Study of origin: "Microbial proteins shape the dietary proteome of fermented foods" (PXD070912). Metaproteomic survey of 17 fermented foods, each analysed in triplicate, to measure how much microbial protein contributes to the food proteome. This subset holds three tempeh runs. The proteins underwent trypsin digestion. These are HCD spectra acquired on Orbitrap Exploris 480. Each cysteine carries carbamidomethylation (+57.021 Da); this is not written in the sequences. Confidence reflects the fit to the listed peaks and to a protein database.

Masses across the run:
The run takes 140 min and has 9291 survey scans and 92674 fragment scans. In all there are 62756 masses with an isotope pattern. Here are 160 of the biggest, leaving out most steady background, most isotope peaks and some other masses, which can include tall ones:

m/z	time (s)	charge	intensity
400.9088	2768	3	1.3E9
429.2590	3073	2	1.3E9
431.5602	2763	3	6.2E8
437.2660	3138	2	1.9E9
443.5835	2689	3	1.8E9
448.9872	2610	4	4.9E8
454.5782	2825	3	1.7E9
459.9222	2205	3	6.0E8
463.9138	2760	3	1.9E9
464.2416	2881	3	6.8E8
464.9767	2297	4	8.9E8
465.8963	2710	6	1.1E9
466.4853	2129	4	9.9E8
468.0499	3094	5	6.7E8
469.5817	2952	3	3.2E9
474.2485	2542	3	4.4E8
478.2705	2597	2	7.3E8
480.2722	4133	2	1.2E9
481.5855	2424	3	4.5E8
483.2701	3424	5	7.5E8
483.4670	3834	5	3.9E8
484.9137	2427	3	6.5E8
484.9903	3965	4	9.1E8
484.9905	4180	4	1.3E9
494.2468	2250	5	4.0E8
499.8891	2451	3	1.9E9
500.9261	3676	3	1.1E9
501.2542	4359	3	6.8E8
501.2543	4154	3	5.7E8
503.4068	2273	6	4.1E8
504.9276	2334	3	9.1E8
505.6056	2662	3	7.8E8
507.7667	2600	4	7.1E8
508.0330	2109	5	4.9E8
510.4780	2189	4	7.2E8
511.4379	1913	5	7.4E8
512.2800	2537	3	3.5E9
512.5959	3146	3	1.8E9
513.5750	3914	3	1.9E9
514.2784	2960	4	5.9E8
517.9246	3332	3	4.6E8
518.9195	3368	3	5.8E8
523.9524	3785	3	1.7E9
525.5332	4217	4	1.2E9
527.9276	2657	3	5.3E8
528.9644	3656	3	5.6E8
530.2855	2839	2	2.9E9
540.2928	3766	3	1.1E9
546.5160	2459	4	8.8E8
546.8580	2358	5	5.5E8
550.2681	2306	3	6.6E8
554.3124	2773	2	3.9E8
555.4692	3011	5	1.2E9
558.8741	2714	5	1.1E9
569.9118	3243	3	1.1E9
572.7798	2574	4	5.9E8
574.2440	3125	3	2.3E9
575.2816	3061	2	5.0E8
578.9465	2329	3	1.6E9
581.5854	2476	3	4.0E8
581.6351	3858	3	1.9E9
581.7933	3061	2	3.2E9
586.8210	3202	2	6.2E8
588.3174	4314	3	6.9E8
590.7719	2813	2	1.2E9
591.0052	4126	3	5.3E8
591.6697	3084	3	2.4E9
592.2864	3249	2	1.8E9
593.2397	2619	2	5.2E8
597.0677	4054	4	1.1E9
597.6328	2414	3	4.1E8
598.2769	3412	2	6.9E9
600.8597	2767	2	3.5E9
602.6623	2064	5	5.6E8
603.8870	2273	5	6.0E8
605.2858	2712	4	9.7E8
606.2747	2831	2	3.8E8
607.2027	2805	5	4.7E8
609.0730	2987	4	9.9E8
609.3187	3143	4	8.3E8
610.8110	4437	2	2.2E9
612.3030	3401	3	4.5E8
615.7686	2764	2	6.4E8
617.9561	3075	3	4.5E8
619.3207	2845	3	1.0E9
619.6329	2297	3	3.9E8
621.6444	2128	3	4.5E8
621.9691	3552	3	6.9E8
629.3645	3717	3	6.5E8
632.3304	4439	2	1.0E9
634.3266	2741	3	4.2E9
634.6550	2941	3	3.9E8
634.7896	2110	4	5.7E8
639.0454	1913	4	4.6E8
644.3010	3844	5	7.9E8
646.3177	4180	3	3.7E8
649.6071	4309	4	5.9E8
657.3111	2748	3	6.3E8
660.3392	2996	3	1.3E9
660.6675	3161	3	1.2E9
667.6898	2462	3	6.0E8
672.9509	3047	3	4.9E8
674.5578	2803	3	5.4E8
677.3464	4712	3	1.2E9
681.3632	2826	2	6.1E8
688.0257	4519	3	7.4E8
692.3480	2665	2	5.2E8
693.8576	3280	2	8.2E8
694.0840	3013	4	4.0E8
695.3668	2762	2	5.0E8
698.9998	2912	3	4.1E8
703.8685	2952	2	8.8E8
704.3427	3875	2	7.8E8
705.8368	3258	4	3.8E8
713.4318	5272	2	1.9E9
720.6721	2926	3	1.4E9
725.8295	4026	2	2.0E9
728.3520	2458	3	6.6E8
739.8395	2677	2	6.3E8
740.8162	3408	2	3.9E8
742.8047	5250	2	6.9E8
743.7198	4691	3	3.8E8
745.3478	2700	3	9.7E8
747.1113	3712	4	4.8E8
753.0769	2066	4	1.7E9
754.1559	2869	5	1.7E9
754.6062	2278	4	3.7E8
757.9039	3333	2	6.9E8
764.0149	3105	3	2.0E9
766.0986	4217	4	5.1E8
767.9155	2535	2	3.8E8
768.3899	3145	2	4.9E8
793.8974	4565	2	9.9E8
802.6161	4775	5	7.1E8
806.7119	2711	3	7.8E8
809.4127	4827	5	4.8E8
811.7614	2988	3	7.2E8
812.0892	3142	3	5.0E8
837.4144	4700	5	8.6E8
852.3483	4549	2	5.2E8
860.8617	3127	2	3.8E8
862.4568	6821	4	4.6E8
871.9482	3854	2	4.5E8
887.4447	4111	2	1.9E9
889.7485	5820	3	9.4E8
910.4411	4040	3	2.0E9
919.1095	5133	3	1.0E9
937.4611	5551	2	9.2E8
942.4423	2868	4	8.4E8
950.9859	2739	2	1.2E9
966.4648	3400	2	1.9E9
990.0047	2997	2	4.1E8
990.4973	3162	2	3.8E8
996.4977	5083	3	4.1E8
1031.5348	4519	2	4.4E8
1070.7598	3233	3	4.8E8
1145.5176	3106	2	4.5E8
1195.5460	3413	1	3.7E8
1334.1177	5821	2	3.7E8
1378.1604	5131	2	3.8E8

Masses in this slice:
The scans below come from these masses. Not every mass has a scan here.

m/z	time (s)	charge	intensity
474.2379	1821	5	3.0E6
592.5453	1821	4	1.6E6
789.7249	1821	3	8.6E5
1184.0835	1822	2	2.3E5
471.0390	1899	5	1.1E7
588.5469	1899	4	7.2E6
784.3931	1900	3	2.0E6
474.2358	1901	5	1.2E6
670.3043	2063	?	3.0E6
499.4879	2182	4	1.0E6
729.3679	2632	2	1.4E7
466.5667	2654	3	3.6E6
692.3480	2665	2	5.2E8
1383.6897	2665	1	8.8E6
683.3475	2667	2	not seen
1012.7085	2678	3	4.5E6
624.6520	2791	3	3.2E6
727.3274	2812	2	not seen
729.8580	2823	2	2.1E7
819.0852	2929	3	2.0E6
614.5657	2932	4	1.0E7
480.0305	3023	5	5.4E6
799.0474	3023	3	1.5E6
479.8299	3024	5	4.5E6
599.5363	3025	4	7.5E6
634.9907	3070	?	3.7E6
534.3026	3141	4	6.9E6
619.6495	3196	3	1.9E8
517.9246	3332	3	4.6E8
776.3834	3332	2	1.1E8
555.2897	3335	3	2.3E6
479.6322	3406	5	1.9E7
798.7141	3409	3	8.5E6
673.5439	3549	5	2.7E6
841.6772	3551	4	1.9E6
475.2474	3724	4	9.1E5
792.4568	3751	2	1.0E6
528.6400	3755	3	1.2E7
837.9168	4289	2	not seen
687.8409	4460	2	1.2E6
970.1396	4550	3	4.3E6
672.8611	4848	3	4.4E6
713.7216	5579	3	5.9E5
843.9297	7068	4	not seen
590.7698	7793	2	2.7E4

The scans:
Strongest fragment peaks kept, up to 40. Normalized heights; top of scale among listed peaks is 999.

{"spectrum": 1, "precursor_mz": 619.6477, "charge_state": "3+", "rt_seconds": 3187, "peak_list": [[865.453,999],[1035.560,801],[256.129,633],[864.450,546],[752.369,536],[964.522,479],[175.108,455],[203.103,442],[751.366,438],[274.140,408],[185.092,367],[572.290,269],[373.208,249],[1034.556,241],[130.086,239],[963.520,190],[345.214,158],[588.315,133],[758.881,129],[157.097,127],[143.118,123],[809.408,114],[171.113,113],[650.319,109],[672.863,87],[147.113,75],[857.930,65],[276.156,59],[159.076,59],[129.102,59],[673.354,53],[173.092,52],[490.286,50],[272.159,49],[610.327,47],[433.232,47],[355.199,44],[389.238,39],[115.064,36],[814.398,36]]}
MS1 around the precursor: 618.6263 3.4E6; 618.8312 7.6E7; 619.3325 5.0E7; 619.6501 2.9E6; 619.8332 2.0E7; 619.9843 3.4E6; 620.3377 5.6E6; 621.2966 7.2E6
Candidate sequences: {"AAPTGN[+0.9840]ERCPLTVVQSR": "25%", "AAPTGNERCPLTVVQ[+0.9840]SR": "10%"}
Labelled peaks, assuming the first: y15(3+) = 572.290 | y13(2+) = 758.881 | y14(2+) = 809.408 | y11(2+) = 672.863 | y15(2+) = 857.930

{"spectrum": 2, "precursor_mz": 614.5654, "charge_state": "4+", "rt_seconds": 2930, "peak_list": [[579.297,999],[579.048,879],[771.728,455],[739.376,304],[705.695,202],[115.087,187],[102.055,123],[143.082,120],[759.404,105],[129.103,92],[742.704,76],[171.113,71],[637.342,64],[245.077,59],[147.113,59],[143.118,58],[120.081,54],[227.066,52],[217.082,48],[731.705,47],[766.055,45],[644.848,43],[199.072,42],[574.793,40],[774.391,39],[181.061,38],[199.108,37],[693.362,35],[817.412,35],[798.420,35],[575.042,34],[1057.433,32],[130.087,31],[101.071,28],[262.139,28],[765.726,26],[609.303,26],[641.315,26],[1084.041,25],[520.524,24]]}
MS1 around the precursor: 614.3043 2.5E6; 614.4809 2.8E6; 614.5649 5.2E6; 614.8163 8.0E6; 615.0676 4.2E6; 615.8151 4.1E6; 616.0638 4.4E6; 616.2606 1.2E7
Candidate sequences: {"AAPTGNERCPLTVVQSRNELDK": "90%"}
Labelled peaks: y20(4+)+i = 579.297 | y20(4+) = 579.048 | y20(3+) = 771.728 | y19(3+) = 739.376 | y18(3+) = 705.695 | a2 = 115.087 | imm(E) = 102.055 | b2 = 143.082 | y1-H2O = 129.103 | y1 = 147.113 | y11(2+) = 644.848 | y1-NH3 = 130.087 | imm(Q) = 101.071 | y2 = 262.139

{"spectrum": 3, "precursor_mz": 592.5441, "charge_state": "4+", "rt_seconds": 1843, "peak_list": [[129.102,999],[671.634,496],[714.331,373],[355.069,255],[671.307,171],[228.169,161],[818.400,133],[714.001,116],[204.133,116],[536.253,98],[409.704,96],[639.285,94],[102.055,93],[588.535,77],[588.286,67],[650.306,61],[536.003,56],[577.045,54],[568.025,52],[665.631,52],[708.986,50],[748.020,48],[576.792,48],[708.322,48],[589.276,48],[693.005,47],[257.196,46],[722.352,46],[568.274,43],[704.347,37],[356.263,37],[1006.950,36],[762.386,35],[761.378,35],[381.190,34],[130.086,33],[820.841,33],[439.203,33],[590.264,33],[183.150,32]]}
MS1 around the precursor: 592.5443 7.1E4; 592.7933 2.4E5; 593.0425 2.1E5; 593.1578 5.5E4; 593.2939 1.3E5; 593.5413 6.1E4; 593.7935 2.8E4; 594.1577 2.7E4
Candidate sequences: {"VKKPFKNTM[+15.9949]GGESEGGGGKEEGK": "90%"}
Labelled peaks: y1-H2O = 129.102 | y20(3+) = 671.307 | b2 = 228.169 | y9 = 818.400 | y21(3+) = 714.001 | y2 = 204.133 | y9(2+) = 409.704 | y14(2+) = 639.285 | imm(E) = 102.055 | p-NH3(4+)+i = 588.535 | p-NH3(4+) = 588.286 | y7 = 704.347 | b3 = 356.263 | y8 = 761.378 | y8(2+) = 381.190 | y1-NH3 = 130.086

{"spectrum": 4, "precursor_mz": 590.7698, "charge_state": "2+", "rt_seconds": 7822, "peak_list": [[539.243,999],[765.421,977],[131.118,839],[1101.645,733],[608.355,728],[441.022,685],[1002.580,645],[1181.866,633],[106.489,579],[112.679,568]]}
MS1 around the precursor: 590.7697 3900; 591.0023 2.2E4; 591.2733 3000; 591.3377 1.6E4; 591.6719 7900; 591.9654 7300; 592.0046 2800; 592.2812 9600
Candidate sequences: unassigned

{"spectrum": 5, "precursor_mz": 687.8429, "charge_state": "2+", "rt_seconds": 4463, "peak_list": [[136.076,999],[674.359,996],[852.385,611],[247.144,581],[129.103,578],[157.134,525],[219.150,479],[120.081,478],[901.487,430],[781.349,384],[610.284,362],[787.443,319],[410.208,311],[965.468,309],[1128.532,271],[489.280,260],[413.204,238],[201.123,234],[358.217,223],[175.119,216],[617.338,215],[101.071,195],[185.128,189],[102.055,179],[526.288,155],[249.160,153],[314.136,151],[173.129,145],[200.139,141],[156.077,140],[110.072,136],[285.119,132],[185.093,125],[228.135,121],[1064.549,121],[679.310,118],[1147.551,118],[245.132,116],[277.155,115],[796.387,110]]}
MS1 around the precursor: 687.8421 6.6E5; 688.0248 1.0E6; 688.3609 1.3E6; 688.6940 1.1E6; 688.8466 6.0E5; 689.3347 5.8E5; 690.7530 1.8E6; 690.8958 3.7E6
Candidate sequences: {"VFYLAGNPDIEH": "99%"}
Labelled peaks: imm(Y) = 136.076 | y8 = 852.385 | b2 = 247.144 | int(LA-CO) = 157.134 | a2 = 219.150 | imm(F) = 120.081 | y7 = 781.349 | y5 = 610.284 | b3 = 410.208 | y9 = 965.468 | y10 = 1128.532 | int(LA) = 185.128 | imm(E) = 102.055 | int(YL-CO) = 249.160 | y1 = 156.077 | imm(H) = 110.072 | y2 = 285.119 | int(YL) = 277.155

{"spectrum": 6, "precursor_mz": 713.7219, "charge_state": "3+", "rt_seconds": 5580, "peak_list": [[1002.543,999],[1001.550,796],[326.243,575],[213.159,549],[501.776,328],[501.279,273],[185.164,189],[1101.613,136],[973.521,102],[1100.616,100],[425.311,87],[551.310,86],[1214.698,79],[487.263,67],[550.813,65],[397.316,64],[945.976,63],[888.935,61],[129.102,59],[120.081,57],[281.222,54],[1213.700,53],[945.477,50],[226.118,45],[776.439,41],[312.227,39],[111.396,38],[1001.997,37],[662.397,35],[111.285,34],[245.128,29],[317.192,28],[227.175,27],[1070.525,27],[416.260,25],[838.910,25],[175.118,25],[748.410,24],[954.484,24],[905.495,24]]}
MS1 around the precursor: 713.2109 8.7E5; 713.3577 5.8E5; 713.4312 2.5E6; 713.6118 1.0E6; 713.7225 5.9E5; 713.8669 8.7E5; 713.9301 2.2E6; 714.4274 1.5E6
Candidate sequences: {"GELQEGQVLIVPQNFAVAAR": "60%"}
Labelled peaks: y9 = 973.521 | y9(2+) = 487.263 | imm(F) = 120.081 | y3 = 317.192 | y4 = 416.260 | y1 = 175.118 | y7 = 748.410 | b9 = 954.484

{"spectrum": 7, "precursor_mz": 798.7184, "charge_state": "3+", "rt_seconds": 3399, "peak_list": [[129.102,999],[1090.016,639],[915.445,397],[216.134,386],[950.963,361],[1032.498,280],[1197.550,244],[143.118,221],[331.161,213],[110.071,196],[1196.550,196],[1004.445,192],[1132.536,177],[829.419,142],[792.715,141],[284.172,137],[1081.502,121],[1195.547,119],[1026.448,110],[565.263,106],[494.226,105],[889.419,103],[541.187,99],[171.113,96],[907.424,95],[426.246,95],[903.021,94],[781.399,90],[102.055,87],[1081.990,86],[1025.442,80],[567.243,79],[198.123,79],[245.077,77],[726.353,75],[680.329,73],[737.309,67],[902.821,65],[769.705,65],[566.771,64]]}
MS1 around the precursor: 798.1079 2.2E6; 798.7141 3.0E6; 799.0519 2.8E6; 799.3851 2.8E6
Candidate sequences: {"SKDYAGDAVQNIKDYANDAAHK": "99%"}
Labelled peaks: y1-H2O = 129.102 | y20(2+) = 1090.016 | y17(2+) = 915.445 | b2 = 216.134 | y18(2+) = 950.963 | y19(2+) = 1032.498 | int(AV-CO) = 143.118 | b3 = 331.161 | imm(H) = 110.071 | y9 = 1004.445 | y10 = 1132.536 | y15(2+) = 829.419 | p-H2O(3+) = 792.715 | y2 = 284.172 | y20-NH3(2+) = 1081.502 | b5 = 565.263 | b4 = 494.226 | y8 = 889.419 | int(AV) = 171.113 | b9 = 907.424 | y4 = 426.246 | b2-H2O = 198.123 | y7 = 726.353 | y12(2+) = 680.329 | b7 = 737.309 | y21(3+) = 769.705 | y10(2+) = 566.771

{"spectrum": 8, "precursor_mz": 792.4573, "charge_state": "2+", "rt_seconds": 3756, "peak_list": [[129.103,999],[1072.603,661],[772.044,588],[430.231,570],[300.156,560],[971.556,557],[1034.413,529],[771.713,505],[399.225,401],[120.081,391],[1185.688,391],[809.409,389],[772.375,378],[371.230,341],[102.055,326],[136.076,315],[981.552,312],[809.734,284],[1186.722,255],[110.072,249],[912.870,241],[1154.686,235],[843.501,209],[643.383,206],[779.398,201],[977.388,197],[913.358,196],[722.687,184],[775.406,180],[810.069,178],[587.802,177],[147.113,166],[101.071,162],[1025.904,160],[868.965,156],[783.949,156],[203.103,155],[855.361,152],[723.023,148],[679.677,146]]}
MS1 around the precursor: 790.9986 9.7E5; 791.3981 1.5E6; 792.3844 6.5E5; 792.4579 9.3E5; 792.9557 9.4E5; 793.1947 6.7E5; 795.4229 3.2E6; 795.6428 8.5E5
Candidate sequences: {"LADVLTGATAKLPADK": "90%"}
Labelled peaks: y1-H2O = 129.103 | y11 = 1072.603 | y4 = 430.231 | b3 = 300.156 | y10 = 971.556 | b4 = 399.225 | y12 = 1185.688 | a4 = 371.230 | b12 = 1154.686 | y8 = 843.501 | y1 = 147.113 | p-NH3(2+) = 783.949

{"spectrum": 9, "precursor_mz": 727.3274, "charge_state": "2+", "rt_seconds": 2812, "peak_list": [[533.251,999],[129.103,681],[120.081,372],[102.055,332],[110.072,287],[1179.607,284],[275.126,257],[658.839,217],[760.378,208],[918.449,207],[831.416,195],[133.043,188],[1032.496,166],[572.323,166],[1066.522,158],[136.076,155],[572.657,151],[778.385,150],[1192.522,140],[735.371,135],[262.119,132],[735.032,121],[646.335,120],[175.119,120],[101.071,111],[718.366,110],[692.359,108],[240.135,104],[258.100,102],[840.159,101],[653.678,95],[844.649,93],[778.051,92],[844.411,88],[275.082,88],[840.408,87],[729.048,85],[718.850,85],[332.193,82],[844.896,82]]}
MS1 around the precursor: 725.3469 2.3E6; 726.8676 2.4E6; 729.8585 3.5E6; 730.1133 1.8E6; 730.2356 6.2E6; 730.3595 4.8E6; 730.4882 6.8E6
Candidate sequences: {"FNCNSANIPTCR": "90%"}
Labelled peaks: y4 = 533.251 | imm(F) = 120.081 | y6 = 760.378 | y8 = 918.449 | y7 = 831.416 | imm(C(cam)) = 133.043 | y9 = 1032.496 | y10 = 1192.522 | b2 = 262.119 | y5 = 646.335 | y1 = 175.119

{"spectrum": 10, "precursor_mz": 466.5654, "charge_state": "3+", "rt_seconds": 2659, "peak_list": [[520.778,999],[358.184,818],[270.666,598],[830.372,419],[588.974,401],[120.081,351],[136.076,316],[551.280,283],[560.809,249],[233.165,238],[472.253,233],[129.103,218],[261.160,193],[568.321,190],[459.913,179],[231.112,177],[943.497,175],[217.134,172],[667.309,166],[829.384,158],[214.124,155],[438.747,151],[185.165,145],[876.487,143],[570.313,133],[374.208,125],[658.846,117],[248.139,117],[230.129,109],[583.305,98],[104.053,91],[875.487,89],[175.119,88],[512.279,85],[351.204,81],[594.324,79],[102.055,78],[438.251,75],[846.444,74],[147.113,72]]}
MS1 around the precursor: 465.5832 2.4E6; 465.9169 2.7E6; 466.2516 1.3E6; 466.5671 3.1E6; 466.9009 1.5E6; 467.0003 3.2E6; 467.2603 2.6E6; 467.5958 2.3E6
Candidate sequences: {"SRNPIYSNN[+0.9840]FGK": "45%", "SRNPIYSN[+0.9840]NFGK": "35%"}
Labelled peaks, assuming the first: b3 = 358.184 | y7 = 830.372 | imm(F) = 120.081 | imm(Y) = 136.076 | y1-H2O = 129.103 | b5 = 568.321 | y6 = 667.309 | int(PIY) = 374.208 | y3 = 351.204 | y1 = 147.113

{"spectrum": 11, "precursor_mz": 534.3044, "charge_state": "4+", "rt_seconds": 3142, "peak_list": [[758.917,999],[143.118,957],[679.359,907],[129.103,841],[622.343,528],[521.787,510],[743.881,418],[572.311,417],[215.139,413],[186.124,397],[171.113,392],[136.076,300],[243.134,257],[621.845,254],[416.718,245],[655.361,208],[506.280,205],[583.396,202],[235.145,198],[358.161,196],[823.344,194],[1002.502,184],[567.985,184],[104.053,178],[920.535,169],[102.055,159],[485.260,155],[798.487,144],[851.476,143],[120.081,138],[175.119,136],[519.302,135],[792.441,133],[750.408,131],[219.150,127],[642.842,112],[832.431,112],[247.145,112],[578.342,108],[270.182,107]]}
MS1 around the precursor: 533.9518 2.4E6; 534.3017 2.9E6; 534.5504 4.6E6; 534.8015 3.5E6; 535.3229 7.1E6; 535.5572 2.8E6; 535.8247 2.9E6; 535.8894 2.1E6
Candidate sequences: {"GIVYGKPTNQGVTQLKFQR": "90%"}
Labelled peaks: y13(2+) = 758.917 | a2 = 143.118 | y16(3+) = 622.343 | int(GK) = 186.124 | b2 = 171.113 | imm(Y) = 136.076 | y17(3+) = 655.361 | y13(3+) = 506.280 | y15(3+) = 567.985 | y7 = 920.535 | y15(2+) = 851.476 | imm(F) = 120.081 | y1 = 175.119 | y13-NH3(2+) = 750.408 | y4 = 578.342 | b3 = 270.182

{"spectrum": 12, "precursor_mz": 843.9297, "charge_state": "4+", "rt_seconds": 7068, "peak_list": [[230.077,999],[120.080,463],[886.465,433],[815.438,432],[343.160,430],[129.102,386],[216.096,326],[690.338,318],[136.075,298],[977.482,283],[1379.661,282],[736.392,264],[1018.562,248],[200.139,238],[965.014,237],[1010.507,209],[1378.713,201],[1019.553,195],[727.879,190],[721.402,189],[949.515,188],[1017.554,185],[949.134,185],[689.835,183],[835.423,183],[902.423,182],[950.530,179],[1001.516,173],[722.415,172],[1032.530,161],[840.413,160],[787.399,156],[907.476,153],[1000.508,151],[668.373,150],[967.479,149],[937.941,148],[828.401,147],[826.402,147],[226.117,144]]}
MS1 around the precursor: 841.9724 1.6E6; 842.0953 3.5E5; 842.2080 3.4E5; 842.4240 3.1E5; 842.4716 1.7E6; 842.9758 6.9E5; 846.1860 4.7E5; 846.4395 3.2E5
Candidate sequences: {"DNIVSSLDNVAKELAFNYPSEMVN[+0.9840]GVFDRK": "60%"}
Labelled peaks: b2 = 230.077 | imm(F) = 120.080 | b3 = 343.160 | y1-H2O = 129.102 | y12(2+) = 690.338 | imm(Y) = 136.075 | y12 = 1379.661 | y6 = 721.402 | y15(2+) = 902.423 | y16(2+) = 937.941 | b8-H2O = 826.402

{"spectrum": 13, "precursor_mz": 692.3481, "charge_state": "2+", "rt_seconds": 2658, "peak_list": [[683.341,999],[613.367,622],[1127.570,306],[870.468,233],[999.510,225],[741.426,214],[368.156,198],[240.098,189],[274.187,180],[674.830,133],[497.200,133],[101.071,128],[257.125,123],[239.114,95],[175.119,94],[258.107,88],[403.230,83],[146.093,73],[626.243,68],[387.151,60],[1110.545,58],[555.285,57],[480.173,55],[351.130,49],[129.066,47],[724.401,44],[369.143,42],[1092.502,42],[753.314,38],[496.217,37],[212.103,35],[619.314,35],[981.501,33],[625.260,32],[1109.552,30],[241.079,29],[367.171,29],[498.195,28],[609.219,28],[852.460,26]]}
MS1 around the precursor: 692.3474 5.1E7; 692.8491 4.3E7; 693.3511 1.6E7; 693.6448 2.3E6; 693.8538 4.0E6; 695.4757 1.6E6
Candidate sequences: {"QQQEEQPLEVR": "99%"}
Labelled peaks: p-H2O(2+) = 683.341 | y5 = 613.367 | y9 = 1127.570 | y7 = 870.468 | y8 = 999.510 | y6 = 741.426 | b3-NH3 = 368.156 | b2-NH3 = 240.098 | y2 = 274.187 | b4-NH3 = 497.200 | a1 = 101.071 | b2 = 257.125 | b2-H2O = 239.114 | y1 = 175.119 | int(QE) = 258.107 | y3 = 403.230 | b5-NH3 = 626.243 | int(QEE) = 387.151 | y9-NH3 = 1110.545 | y9-H2O(2+) = 555.285 | y6-NH3 = 724.401 | int(QEE-H2O) = 369.143 | b9-H2O = 1092.502 | b6-H2O = 753.314 | b4-H2O = 496.217 | y10-H2O(2+) = 619.314 | y8-H2O = 981.501 | b5-H2O = 625.260 | y9-H2O = 1109.552 | b3-H2O = 367.171 | y7-H2O = 852.460

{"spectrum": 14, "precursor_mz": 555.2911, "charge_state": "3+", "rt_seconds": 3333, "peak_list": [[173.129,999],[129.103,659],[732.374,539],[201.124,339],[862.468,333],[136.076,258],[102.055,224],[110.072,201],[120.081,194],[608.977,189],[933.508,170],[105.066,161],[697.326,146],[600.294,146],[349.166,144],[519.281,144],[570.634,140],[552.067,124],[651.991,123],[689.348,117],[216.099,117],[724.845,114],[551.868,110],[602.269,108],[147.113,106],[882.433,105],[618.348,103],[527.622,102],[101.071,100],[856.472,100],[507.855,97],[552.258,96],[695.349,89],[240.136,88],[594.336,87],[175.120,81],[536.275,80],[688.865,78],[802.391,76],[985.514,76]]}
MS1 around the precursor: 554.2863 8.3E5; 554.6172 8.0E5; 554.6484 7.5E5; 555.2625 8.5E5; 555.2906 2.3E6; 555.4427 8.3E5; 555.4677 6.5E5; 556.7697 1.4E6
Candidate sequences: {"SLSDAEKAPFVATAEK": "90%"}
Labelled peaks: a2 = 173.129 | y1-H2O = 129.103 | y14(2+) = 732.374 | b2 = 201.124 | y8 = 862.468 | imm(E) = 102.055 | imm(F) = 120.081 | y9 = 933.508 | y5 = 519.281 | y1 = 147.113 | b9-NH3 = 882.433 | y6 = 618.348 | y13(2+) = 688.865 | b8 = 802.391

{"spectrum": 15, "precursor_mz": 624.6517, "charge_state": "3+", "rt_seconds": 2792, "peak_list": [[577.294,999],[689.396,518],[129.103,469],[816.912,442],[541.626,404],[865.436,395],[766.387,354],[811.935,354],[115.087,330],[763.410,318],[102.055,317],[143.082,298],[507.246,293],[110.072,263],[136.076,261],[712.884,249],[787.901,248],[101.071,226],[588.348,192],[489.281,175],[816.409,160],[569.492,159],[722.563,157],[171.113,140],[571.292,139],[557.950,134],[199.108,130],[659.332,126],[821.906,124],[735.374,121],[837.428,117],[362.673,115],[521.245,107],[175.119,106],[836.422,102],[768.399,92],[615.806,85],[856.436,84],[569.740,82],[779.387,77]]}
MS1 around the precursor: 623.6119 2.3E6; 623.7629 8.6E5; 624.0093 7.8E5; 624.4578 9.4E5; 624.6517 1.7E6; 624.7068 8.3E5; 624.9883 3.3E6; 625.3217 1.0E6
Candidate sequences: {"AAPTGNERCP[+15.9949]LTVVQSR": "35%"}
Labelled peaks: y15(3+) = 577.294 | y6 = 689.396 | y14(2+) = 816.912 | y15(2+) = 865.436 | y13(2+) = 766.387 | a2 = 115.087 | imm(E) = 102.055 | b2 = 143.082 | imm(Q) = 101.071 | y5 = 588.348 | y4 = 489.281 | y1 = 175.119 | y15-H2O(2+) = 856.436 | b8-H2O = 779.387

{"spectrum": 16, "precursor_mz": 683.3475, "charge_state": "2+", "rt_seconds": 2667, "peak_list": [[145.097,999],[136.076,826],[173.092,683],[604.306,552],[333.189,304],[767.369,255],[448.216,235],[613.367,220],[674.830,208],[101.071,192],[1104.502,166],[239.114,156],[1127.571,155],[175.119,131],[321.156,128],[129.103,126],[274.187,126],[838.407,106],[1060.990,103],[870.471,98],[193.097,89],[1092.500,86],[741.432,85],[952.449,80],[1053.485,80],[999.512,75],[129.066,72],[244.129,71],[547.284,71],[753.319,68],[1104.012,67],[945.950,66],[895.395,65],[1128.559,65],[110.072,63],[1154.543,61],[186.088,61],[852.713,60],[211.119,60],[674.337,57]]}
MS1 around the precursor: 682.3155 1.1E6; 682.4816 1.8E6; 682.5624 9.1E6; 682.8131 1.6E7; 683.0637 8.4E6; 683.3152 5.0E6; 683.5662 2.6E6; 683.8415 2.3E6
Candidate sequences: no confident match

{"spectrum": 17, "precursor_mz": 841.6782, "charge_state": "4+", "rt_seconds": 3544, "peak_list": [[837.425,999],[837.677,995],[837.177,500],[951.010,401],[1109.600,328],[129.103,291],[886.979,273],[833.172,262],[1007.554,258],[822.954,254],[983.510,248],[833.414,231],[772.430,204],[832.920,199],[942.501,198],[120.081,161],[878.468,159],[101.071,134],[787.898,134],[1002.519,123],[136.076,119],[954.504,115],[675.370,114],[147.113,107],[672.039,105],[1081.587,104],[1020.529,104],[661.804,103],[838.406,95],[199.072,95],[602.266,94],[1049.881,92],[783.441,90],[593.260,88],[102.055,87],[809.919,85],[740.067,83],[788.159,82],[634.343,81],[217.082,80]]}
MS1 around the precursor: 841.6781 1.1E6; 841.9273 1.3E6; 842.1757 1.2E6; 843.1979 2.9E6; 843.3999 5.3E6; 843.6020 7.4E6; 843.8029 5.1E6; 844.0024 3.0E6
Candidate sequences: {"ESAQSGKDNTQGFLQQTGEKVKGAAQGATEAVK": "90%"}
Labelled peaks: p-NH3(4+) = 837.425 | p-NH3(4+)+i = 837.677 | p-H2O(4+) = 837.177 | y19(2+) = 951.010 | y22(2+) = 1109.600 | y1-H2O = 129.103 | y18(2+) = 886.979 | y20(2+) = 1007.554 | y17(2+) = 822.954 | y29(3+) = 983.510 | y16(2+) = 772.430 | y19-NH3(2+) = 942.501 | imm(F) = 120.081 | y18-NH3(2+) = 878.468 | imm(Q) = 101.071 | y11 = 1002.519 | y28(3+) = 954.504 | y7 = 675.370 | y1 = 147.113 | y20(3+) = 672.039 | b2-H2O = 199.072 | b12(2+) = 602.266 | y31(3+) = 1049.881 | b12-H2O(2+) = 593.260 | a1 = 102.055 | y22(3+) = 740.067 | y19(3+) = 634.343 | b2 = 217.082

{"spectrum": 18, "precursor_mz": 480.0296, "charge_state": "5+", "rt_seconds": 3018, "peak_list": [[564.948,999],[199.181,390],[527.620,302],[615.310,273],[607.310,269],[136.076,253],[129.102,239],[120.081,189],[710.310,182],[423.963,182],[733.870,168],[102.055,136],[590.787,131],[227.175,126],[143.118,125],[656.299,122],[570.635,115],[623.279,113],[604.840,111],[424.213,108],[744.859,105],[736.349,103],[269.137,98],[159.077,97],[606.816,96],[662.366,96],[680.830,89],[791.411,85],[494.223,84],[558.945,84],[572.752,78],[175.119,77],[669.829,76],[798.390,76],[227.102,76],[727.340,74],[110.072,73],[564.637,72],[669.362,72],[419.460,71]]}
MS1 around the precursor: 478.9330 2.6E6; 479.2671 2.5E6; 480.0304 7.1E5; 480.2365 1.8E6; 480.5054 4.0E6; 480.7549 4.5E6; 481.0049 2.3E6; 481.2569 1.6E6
Candidate sequences: {"SKDYAGDAVQNIKDYAN[+0.9840]DAAHK with an M+1 precursor": "60%"}
Labelled peaks: imm(Y) = 136.076 | y1-H2O = 129.102 | y7-NH3 = 710.310 | y6 = 656.299 | y13(2+) = 744.859 | y13-NH3(2+) = 736.349 | y12(2+) = 680.830 | b4 = 494.223 | y7 = 727.340 | imm(H) = 110.072

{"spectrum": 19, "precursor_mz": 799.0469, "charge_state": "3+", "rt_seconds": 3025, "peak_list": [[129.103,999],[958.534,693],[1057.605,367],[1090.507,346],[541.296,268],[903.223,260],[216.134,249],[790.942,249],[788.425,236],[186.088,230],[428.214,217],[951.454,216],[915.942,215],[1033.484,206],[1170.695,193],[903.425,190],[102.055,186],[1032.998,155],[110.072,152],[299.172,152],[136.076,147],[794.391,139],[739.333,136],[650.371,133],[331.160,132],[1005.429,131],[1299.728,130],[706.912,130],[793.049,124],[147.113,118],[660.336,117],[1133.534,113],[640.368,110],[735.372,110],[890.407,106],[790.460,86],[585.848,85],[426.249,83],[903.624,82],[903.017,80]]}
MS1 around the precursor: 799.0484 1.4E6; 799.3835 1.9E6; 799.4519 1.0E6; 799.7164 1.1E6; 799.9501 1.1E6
Against scan 7, this peptide measures about 0.99 Da heavier. The peaks in common include that scan's b2, b3 and y4. Shifted by that mass, divided by the ion's charge: scan 7's y8 to 890.407, y9 to 1005.429, y10 to 1133.534, y17(2+) to 915.942, y18(2+) to 951.454.
Candidate sequences: {"SKDYAGDAVQNIKDYAN[+0.9840]DAAHK": "80%"}
Labelled peaks: y1-H2O = 129.103 | y20(2+) = 1090.507 | b2 = 216.134 | y18(2+) = 951.454 | y17(2+) = 915.942 | y19(2+) = 1032.998 | imm(H) = 110.072 | int(AVQ) = 299.172 | imm(Y) = 136.076 | y14(2+) = 794.391 | b3 = 331.160 | y9 = 1005.429 | p-H2O(3+) = 793.049 | y1 = 147.113 | y10 = 1133.534 | y8 = 890.407 | y4 = 426.249

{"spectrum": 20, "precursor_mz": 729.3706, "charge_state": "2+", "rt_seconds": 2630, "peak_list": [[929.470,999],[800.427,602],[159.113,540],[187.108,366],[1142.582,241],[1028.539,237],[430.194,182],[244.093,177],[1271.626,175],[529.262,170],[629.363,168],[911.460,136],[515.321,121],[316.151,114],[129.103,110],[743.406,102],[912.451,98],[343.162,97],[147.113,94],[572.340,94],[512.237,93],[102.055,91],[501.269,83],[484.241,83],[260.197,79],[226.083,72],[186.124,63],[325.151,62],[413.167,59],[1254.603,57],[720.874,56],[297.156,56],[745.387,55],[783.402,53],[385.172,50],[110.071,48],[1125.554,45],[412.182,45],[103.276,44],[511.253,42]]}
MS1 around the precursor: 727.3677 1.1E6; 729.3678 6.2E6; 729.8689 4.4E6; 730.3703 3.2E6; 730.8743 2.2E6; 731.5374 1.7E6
Candidate sequences: {"SVENVEGNGGPGTIK": "99%"}
Labelled peaks: y10 = 929.470 | y9 = 800.427 | a2 = 159.113 | b2 = 187.108 | y12 = 1142.582 | y11 = 1028.539 | b4 = 430.194 | int(EN) = 244.093 | y13 = 1271.626 | b5 = 529.262 | y7 = 629.363 | y10-H2O = 911.460 | y5 = 515.321 | b3 = 316.151 | y1-H2O = 129.103 | y8 = 743.406 | y10-NH3 = 912.451 | int(VEN) = 343.162 | y1 = 147.113 | y6 = 572.340 | b5-NH3 = 512.237 | imm(E) = 102.055 | a5 = 501.269 | y2 = 260.197 | int(EN-H2O) = 226.083 | int(VEN-H2O) = 325.151 | b4-NH3 = 413.167 | y13-NH3 = 1254.603 | y9-NH3 = 783.402 | y12-NH3 = 1125.554 | b4-H2O = 412.182 | b5-H2O = 511.253

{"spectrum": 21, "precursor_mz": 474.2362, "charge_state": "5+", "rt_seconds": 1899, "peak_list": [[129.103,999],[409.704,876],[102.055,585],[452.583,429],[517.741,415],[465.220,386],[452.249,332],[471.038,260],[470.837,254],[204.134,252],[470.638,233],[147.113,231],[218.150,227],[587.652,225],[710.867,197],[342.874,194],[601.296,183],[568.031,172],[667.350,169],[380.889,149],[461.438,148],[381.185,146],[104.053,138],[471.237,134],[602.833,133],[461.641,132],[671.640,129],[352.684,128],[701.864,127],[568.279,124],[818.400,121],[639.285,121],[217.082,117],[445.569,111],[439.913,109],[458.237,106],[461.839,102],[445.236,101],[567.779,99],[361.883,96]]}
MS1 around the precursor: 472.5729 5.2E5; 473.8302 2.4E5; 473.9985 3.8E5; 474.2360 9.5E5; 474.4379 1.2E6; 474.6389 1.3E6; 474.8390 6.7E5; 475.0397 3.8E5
The same neutral mass as scan 3, in a different charge state. Shared peaks include scan 3's y2, y9, y9(2+) and y14(2+).
Candidate sequences: {"VKKPFKNTM[+15.9949]GGESEGGGGKEEGK": "90%"}
Labelled peaks: y1-H2O = 129.103 | y9(2+) = 409.704 | imm(E) = 102.055 | y11(2+) = 517.741 | y10-H2O(2+) = 465.220 | p-NH3(5+)+i = 471.038 | p-NH3(5+) = 470.837 | y2 = 204.134 | p-H2O(5+) = 470.638 | y1 = 147.113 | b13(2+) = 710.867 | b12(2+) = 667.350 | p-CH4SO(5+) = 461.438 | imm(M) = 104.053 | p-NH3(5+)+2i = 471.237 | b11(2+) = 602.833 | p-CH4SO(5+)+i = 461.641 | y7(2+) = 352.684 | b13-H2O(2+) = 701.864 | y9 = 818.400 | y14(2+) = 639.285 | int(ES) = 217.082 | b12(3+)+i = 445.569 | p-CH4SO(5+)+2i = 461.839 | b12(3+) = 445.236

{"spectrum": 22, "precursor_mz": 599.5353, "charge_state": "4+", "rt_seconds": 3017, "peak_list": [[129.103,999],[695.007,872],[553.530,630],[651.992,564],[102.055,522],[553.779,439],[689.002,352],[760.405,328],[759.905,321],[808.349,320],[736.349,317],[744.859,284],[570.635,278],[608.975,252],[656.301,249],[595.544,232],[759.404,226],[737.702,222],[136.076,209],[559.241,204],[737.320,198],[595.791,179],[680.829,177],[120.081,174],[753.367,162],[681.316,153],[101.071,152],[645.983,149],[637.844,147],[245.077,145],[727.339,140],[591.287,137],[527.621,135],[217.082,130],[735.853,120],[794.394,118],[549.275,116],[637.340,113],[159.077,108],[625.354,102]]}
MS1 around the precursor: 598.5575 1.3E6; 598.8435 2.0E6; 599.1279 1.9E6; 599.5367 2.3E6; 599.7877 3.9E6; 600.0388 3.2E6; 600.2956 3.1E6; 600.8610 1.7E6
Candidate sequences: {"SKDYAGDAVQNIKDYAN[+0.9840]DAAHK": "80%"}
Labelled peaks: y1-H2O = 129.103 | b8 = 808.349 | y13-NH3(2+) = 736.349 | y13(2+) = 744.859 | y6 = 656.301 | imm(Y) = 136.076 | y12(2+) = 680.829 | b14(2+) = 753.367 | imm(Q) = 101.071 | y7 = 727.339 | y13-H2O(2+) = 735.853 | y14(2+) = 794.394

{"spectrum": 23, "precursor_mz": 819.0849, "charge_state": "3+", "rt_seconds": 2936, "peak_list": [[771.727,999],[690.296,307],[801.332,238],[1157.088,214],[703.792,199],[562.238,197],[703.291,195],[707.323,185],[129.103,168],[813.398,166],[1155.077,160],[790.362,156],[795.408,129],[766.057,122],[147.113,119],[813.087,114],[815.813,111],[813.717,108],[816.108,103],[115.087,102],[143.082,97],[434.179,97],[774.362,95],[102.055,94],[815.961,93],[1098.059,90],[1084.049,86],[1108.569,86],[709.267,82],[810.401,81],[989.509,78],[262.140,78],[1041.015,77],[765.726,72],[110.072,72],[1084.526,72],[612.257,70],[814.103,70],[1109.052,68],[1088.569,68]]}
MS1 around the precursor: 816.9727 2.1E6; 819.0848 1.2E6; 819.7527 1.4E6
Same neutral mass as scan 2, in a different charge state and at about the same time. The peaks in common include scan 2's b2, y1, y2 and y20(3+).
Candidate sequences: {"AAPTGNERCPLTVVQSRNELDK": "90%"}
Labelled peaks: y20(3+) = 771.727 | y20(2+) = 1157.088 | y1-H2O = 129.103 | b21(2+) = 1155.077 | y21(3+) = 795.408 | y1 = 147.113 | p-H2O(3+) = 813.087 | a2 = 115.087 | b2 = 143.082 | imm(E) = 102.055 | y19(2+) = 1108.569 | y8 = 989.509 | y2 = 262.140 | b19(2+) = 1041.015 | y9 = 1088.569

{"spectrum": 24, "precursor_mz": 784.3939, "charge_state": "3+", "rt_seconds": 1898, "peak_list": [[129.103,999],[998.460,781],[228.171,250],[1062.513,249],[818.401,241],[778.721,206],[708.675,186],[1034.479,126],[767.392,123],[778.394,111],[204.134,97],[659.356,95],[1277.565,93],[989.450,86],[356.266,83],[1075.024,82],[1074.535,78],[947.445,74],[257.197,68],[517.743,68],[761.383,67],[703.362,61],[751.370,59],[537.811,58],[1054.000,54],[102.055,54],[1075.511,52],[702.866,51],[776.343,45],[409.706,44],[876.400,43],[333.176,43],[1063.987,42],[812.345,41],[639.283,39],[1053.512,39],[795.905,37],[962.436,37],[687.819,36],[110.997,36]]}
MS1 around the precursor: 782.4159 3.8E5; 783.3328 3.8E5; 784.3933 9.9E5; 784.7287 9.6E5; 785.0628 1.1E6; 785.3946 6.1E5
Relative to scan 21, the neutral mass is about 15.98 Da lighter. Recurring here: that scan's y2, y9, y9(2+), y11(2+) and y14(2+). Moved by the same mass, divided by the ion's charge: scan 21's b12(2+) to 659.356, b13(2+) to 702.866.
Candidate sequences: {"VKKPFKNTMGGESEGGGGKEEGK": "99%"}
Labelled peaks: y1-H2O = 129.103 | y20(2+) = 998.460 | b2 = 228.171 | y21(2+) = 1062.513 | y9 = 818.401 | p-NH3(3+) = 778.721 | y21(3+) = 708.675 | y11 = 1034.479 | b14(2+) = 767.392 | p-H2O(3+) = 778.394 | y2 = 204.134 | b12(2+) = 659.356 | y14 = 1277.565 | y20-H2O(2+) = 989.450 | b3 = 356.266 | b21(2+) = 1074.535 | y10 = 947.445 | int(KK) = 257.197 | y11(2+) = 517.743 | y8 = 761.383 | b13(2+)+i = 703.362 | y22(3+) = 751.370 | b9(2+) = 537.811 | y21-NH3(2+) = 1054.000 | imm(E) = 102.055 | b13(2+) = 702.866 | y9(2+) = 409.706 | y18(2+) = 876.400 | y3 = 333.176 | y17(2+) = 812.345 | y14(2+) = 639.283 | y21-H2O(2+) = 1053.512 | b15(2+) = 795.905

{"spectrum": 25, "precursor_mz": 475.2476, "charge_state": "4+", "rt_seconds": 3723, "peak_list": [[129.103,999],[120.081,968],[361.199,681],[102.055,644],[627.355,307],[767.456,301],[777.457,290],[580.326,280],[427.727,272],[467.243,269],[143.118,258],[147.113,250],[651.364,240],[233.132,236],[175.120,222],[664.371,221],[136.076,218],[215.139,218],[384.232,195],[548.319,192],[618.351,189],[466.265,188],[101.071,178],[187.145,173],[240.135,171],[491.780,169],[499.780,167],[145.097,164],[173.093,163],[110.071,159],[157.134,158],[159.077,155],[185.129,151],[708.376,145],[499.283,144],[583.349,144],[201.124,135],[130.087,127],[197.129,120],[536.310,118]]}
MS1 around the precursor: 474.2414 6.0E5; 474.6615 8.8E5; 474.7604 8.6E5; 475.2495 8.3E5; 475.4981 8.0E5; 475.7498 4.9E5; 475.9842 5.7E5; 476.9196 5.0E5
Candidate sequences: {"LADDTEGTIEAAKWLHK": "90%"}
Labelled peaks: y1-H2O = 129.103 | imm(E) = 102.055 | y11(2+) = 627.355 | y1 = 147.113 | y9(2+) = 548.319 | y11-H2O(2+) = 618.351 | y8(2+) = 491.780 | imm(H) = 110.071 | a2 = 157.134 | b2 = 185.129 | y1-NH3 = 130.087

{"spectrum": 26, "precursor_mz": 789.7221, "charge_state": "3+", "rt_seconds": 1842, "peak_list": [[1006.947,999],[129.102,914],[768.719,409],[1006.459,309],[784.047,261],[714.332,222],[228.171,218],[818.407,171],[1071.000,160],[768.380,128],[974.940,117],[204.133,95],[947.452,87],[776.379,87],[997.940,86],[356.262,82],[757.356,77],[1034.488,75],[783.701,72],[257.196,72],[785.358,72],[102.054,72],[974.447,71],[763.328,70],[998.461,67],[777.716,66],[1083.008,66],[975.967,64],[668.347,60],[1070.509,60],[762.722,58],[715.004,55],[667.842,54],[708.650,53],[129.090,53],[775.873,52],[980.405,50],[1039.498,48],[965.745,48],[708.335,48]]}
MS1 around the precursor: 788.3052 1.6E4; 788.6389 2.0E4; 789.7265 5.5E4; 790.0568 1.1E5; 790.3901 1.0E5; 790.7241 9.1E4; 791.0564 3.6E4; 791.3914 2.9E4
The same neutral mass as scan 3, at another charge and at about the same time. Shared peaks include scan 3's b2, b3, y2 and y9.
Candidate sequences: {"VKKPFKNTM[+15.9949]GGESEGGGGKEEGK": "90%"}
Labelled peaks: y1-H2O = 129.102 | y20(2+) = 1006.459 | p-NH3(3+) = 784.047 | b2 = 228.171 | y9 = 818.407 | y2 = 204.133 | y10 = 947.452 | y20-NH3(2+) = 997.940 | b3 = 356.262 | y11 = 1034.488 | imm(E) = 102.054 | y16(2+) = 763.328 | y21(2+) = 1070.509

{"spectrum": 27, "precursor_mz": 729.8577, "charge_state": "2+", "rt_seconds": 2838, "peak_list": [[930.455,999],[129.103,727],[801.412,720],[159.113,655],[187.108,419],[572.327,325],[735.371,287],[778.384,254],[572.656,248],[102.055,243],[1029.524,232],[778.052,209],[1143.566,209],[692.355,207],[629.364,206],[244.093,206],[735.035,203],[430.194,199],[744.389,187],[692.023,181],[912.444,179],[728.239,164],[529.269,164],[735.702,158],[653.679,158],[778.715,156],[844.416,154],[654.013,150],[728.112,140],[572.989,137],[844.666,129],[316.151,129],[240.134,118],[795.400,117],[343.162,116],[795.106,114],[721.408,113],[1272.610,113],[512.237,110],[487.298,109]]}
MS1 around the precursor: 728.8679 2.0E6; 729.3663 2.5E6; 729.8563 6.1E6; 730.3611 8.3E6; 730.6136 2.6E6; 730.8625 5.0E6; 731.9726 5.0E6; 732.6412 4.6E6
Compared with scan 20, this peptide measures about 0.97 Da heavier. Shared peaks include scan 20's b2, b3, b4 and y7. Shifted by that mass: that scan's y8 to 744.389, y9 to 801.412, y10 to 930.455, y11 to 1029.524, y12 to 1143.566.
Candidate sequences: {"SVENVEGN[+0.9840]GGPGTIK": "99%"}
Labelled peaks: y10 = 930.455 | y1-H2O = 129.103 | y9 = 801.412 | a2 = 159.113 | b2 = 187.108 | imm(E) = 102.055 | y11 = 1029.524 | y12 = 1143.566 | y7 = 629.364 | int(EN) = 244.093 | b4 = 430.194 | y8 = 744.389 | y10-H2O = 912.444 | b3 = 316.151 | int(VEN) = 343.162 | y13 = 1272.610 | b5-NH3 = 512.237

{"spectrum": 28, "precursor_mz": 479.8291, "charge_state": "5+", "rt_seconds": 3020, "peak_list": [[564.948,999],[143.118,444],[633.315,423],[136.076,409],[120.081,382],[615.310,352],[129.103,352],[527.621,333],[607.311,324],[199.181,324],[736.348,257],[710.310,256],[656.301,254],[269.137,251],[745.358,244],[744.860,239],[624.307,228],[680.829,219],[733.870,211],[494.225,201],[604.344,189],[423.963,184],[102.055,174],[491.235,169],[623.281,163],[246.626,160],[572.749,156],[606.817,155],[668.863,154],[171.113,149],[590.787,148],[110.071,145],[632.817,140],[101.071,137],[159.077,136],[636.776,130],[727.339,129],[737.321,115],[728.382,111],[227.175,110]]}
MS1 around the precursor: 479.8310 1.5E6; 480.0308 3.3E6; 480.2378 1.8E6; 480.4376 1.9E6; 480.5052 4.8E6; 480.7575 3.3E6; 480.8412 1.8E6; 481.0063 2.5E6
Relative to scan 7, this peptide measures about 0.98 Da heavier. The peaks in common include that scan's b4. Shifted by that mass, divided by the ion's charge: scan 7's y7 to 727.339, y12(2+) to 680.829.
Candidate sequences: {"SKDYAGDAVQNIKDYAN[+0.9840]DAAHK": "75%"}
Labelled peaks: imm(Y) = 136.076 | y1-H2O = 129.103 | y13-NH3(2+) = 736.348 | y7-NH3 = 710.310 | y6 = 656.301 | y13(2+)+i = 745.358 | y13(2+) = 744.860 | y12(2+) = 680.829 | b4 = 494.225 | imm(H) = 110.071 | imm(Q) = 101.071 | y7 = 727.339

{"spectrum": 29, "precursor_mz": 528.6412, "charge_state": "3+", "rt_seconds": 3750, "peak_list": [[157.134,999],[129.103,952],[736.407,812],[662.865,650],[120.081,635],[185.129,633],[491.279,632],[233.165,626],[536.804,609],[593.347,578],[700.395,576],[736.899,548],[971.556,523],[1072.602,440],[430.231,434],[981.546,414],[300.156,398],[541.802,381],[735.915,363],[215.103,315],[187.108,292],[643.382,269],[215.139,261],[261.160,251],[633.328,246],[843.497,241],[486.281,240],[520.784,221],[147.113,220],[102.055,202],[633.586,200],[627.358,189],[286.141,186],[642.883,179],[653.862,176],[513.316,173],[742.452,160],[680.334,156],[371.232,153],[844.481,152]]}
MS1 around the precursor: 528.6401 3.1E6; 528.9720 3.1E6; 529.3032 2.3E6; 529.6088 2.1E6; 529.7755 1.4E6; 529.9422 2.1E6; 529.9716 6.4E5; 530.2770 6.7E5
Same neutral mass as scan 8, at another charge and at about the same time. Recurring here: that scan's b3, y1, y4, y8, y10 and y11.
Candidate sequences: {"LADVLTGATAKLPADK": "99%"}
Labelled peaks: a2 = 157.134 | y1-H2O = 129.103 | b2 = 185.129 | y11(2+) = 536.804 | y12(2+) = 593.347 | y14(2+) = 700.395 | y10 = 971.556 | y11 = 1072.602 | y4 = 430.231 | b3 = 300.156 | y15(2+) = 735.915 | int(DV) = 215.103 | int(DV-CO) = 187.108 | y13(2+)+i = 643.382 | int(LT) = 215.139 | y8 = 843.497 | y10(2+) = 486.281 | y1 = 147.113 | int(ADV) = 286.141 | y13(2+) = 642.883 | y7 = 742.452 | int(VLTG) = 371.232

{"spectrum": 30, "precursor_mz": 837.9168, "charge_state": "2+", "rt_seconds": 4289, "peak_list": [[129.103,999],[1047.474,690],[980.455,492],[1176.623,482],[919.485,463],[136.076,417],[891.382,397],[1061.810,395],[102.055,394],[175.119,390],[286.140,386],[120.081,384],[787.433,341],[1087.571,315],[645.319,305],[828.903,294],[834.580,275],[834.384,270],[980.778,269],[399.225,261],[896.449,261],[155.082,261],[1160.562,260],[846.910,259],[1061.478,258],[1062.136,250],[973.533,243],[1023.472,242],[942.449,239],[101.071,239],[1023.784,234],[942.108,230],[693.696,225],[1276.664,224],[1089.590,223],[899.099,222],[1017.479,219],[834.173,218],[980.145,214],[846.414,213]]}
Candidate sequences: {"DVTGSQNSVEIDALAR": "90%"}
Labelled peaks: imm(E) = 102.055 | y1 = 175.119 | y7 = 787.433 | y10 = 1087.571 | p-H2O(2+) = 828.903 | y9 = 973.533 | imm(Q) = 101.071

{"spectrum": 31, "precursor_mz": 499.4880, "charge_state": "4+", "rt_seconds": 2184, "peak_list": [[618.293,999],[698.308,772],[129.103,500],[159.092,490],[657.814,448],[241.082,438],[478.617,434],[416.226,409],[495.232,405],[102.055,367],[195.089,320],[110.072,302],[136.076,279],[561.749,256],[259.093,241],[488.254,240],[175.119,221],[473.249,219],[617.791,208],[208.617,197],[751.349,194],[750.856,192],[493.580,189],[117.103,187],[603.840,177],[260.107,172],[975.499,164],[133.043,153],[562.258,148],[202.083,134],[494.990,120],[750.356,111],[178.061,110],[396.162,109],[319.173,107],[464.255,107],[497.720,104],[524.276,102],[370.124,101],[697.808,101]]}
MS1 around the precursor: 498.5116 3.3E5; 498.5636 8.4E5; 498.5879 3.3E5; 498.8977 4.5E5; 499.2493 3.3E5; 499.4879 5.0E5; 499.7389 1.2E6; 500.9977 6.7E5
Candidate sequences: {"GHSNVWN[+0.9840]SHPKNYGPGSR": "95%"}
Labelled peaks: y6-H2O = 618.293 | imm(W) = 159.092 | y12(2+) = 657.814 | y4 = 416.226 | b5 = 495.232 | b2 = 195.089 | imm(H) = 110.072 | imm(Y) = 136.076 | y9(2+) = 488.254 | y1 = 175.119 | y5 = 473.249 | y4(2+) = 208.617 | y13(2+) = 750.856 | y9 = 975.499 | int(SN) = 202.083 | p-H2O(4+) = 494.990 | y7 = 750.356 | b4 = 396.162 | y3 = 319.173

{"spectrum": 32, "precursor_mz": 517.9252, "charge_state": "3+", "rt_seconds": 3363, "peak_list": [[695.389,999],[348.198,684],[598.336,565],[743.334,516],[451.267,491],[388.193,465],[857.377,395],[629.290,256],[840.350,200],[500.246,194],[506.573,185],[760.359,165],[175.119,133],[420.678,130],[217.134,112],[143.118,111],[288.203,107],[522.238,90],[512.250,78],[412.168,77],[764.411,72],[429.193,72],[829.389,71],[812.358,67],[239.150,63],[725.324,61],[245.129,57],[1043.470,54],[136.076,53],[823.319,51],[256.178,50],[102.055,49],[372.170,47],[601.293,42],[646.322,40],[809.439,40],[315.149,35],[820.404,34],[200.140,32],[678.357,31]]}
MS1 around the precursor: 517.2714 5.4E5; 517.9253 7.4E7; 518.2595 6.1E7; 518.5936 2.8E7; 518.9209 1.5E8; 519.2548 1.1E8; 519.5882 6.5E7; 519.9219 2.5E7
Candidate sequences: {"VREDENNPFYLR": "99%"}
Labelled peaks: y5 = 695.389 | y5(2+) = 348.198 | y4 = 598.336 | b6 = 743.334 | y3 = 451.267 | b7 = 857.377 | b5 = 629.290 | b7-NH3 = 840.350 | b4 = 500.246 | y1 = 175.119 | b7-NH3(2+) = 420.678 | int(PF-CO) = 217.134 | y2 = 288.203 | int(NPFY) = 522.238 | p-NH3(3+) = 512.250 | b7(2+) = 429.193 | b2-NH3 = 239.150 | b6-H2O = 725.324 | int(PF) = 245.129 | imm(Y) = 136.076 | b2 = 256.178 | imm(E) = 102.055 | b6(2+) = 372.170 | a5 = 601.293 | y6 = 809.439 | b5(2+) = 315.149 | y5-NH3 = 678.357

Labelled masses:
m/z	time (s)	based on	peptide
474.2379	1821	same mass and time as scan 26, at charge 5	VKKPFKNTM[+15.9949]GGESEGGGGKEEGK
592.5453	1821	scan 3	VKKPFKNTM[+15.9949]GGESEGGGGKEEGK
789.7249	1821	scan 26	VKKPFKNTM[+15.9949]GGESEGGGGKEEGK
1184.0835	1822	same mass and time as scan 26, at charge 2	VKKPFKNTM[+15.9949]GGESEGGGGKEEGK
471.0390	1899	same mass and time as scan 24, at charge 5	VKKPFKNTMGGESEGGGGKEEGK
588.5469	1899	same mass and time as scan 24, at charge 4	VKKPFKNTMGGESEGGGGKEEGK
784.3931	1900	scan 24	VKKPFKNTMGGESEGGGGKEEGK
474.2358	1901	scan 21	VKKPFKNTM[+15.9949]GGESEGGGGKEEGK
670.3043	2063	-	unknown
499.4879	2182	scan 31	GHSNVWN[+0.9840]SHPKNYGPGSR
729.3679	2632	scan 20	SVENVEGNGGPGTIK
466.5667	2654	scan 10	SRNPIYSNN[+0.9840]FGK (only a guess)
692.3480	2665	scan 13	QQQEEQPLEVR
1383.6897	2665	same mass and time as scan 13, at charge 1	QQQEEQPLEVR
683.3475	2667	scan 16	unknown
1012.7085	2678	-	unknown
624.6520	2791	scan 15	AAPTGNERCP[+15.9949]LTVVQSR (only a guess)
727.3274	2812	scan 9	FNCNSANIPTCR
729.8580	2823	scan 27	SVENVEGN[+0.9840]GGPGTIK
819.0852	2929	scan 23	AAPTGNERCPLTVVQSRNELDK
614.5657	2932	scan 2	AAPTGNERCPLTVVQSRNELDK
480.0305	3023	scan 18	SKDYAGDAVQNIKDYAN[+0.9840]DAAHK with an M+1 precursor (uncertain)
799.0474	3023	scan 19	SKDYAGDAVQNIKDYAN[+0.9840]DAAHK (uncertain)
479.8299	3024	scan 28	SKDYAGDAVQNIKDYAN[+0.9840]DAAHK (uncertain)
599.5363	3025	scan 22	SKDYAGDAVQNIKDYAN[+0.9840]DAAHK (uncertain)
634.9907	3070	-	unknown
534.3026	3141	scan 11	GIVYGKPTNQGVTQLKFQR
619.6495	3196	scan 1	AAPTGN[+0.9840]ERCPLTVVQSR (only a guess)
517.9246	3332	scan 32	VREDENNPFYLR
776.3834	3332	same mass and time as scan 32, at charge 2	VREDENNPFYLR
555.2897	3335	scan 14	SLSDAEKAPFVATAEK
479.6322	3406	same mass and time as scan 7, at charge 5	SKDYAGDAVQNIKDYANDAAHK
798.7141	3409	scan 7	SKDYAGDAVQNIKDYANDAAHK
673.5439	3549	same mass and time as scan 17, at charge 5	ESAQSGKDNTQGFLQQTGEKVKGAAQGATEAVK
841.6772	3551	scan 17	ESAQSGKDNTQGFLQQTGEKVKGAAQGATEAVK
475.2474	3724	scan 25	LADDTEGTIEAAKWLHK
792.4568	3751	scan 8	LADVLTGATAKLPADK
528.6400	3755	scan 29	LADVLTGATAKLPADK
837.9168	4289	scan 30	DVTGSQNSVEIDALAR
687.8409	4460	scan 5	VFYLAGNPDIEH
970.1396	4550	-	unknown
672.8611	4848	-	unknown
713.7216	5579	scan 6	GELQEGQVLIVPQNFAVAAR (uncertain)
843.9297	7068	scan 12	DNIVSSLDNVAKELAFNYPSEMVN[+0.9840]GVFDRK (uncertain)
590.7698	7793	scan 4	unknown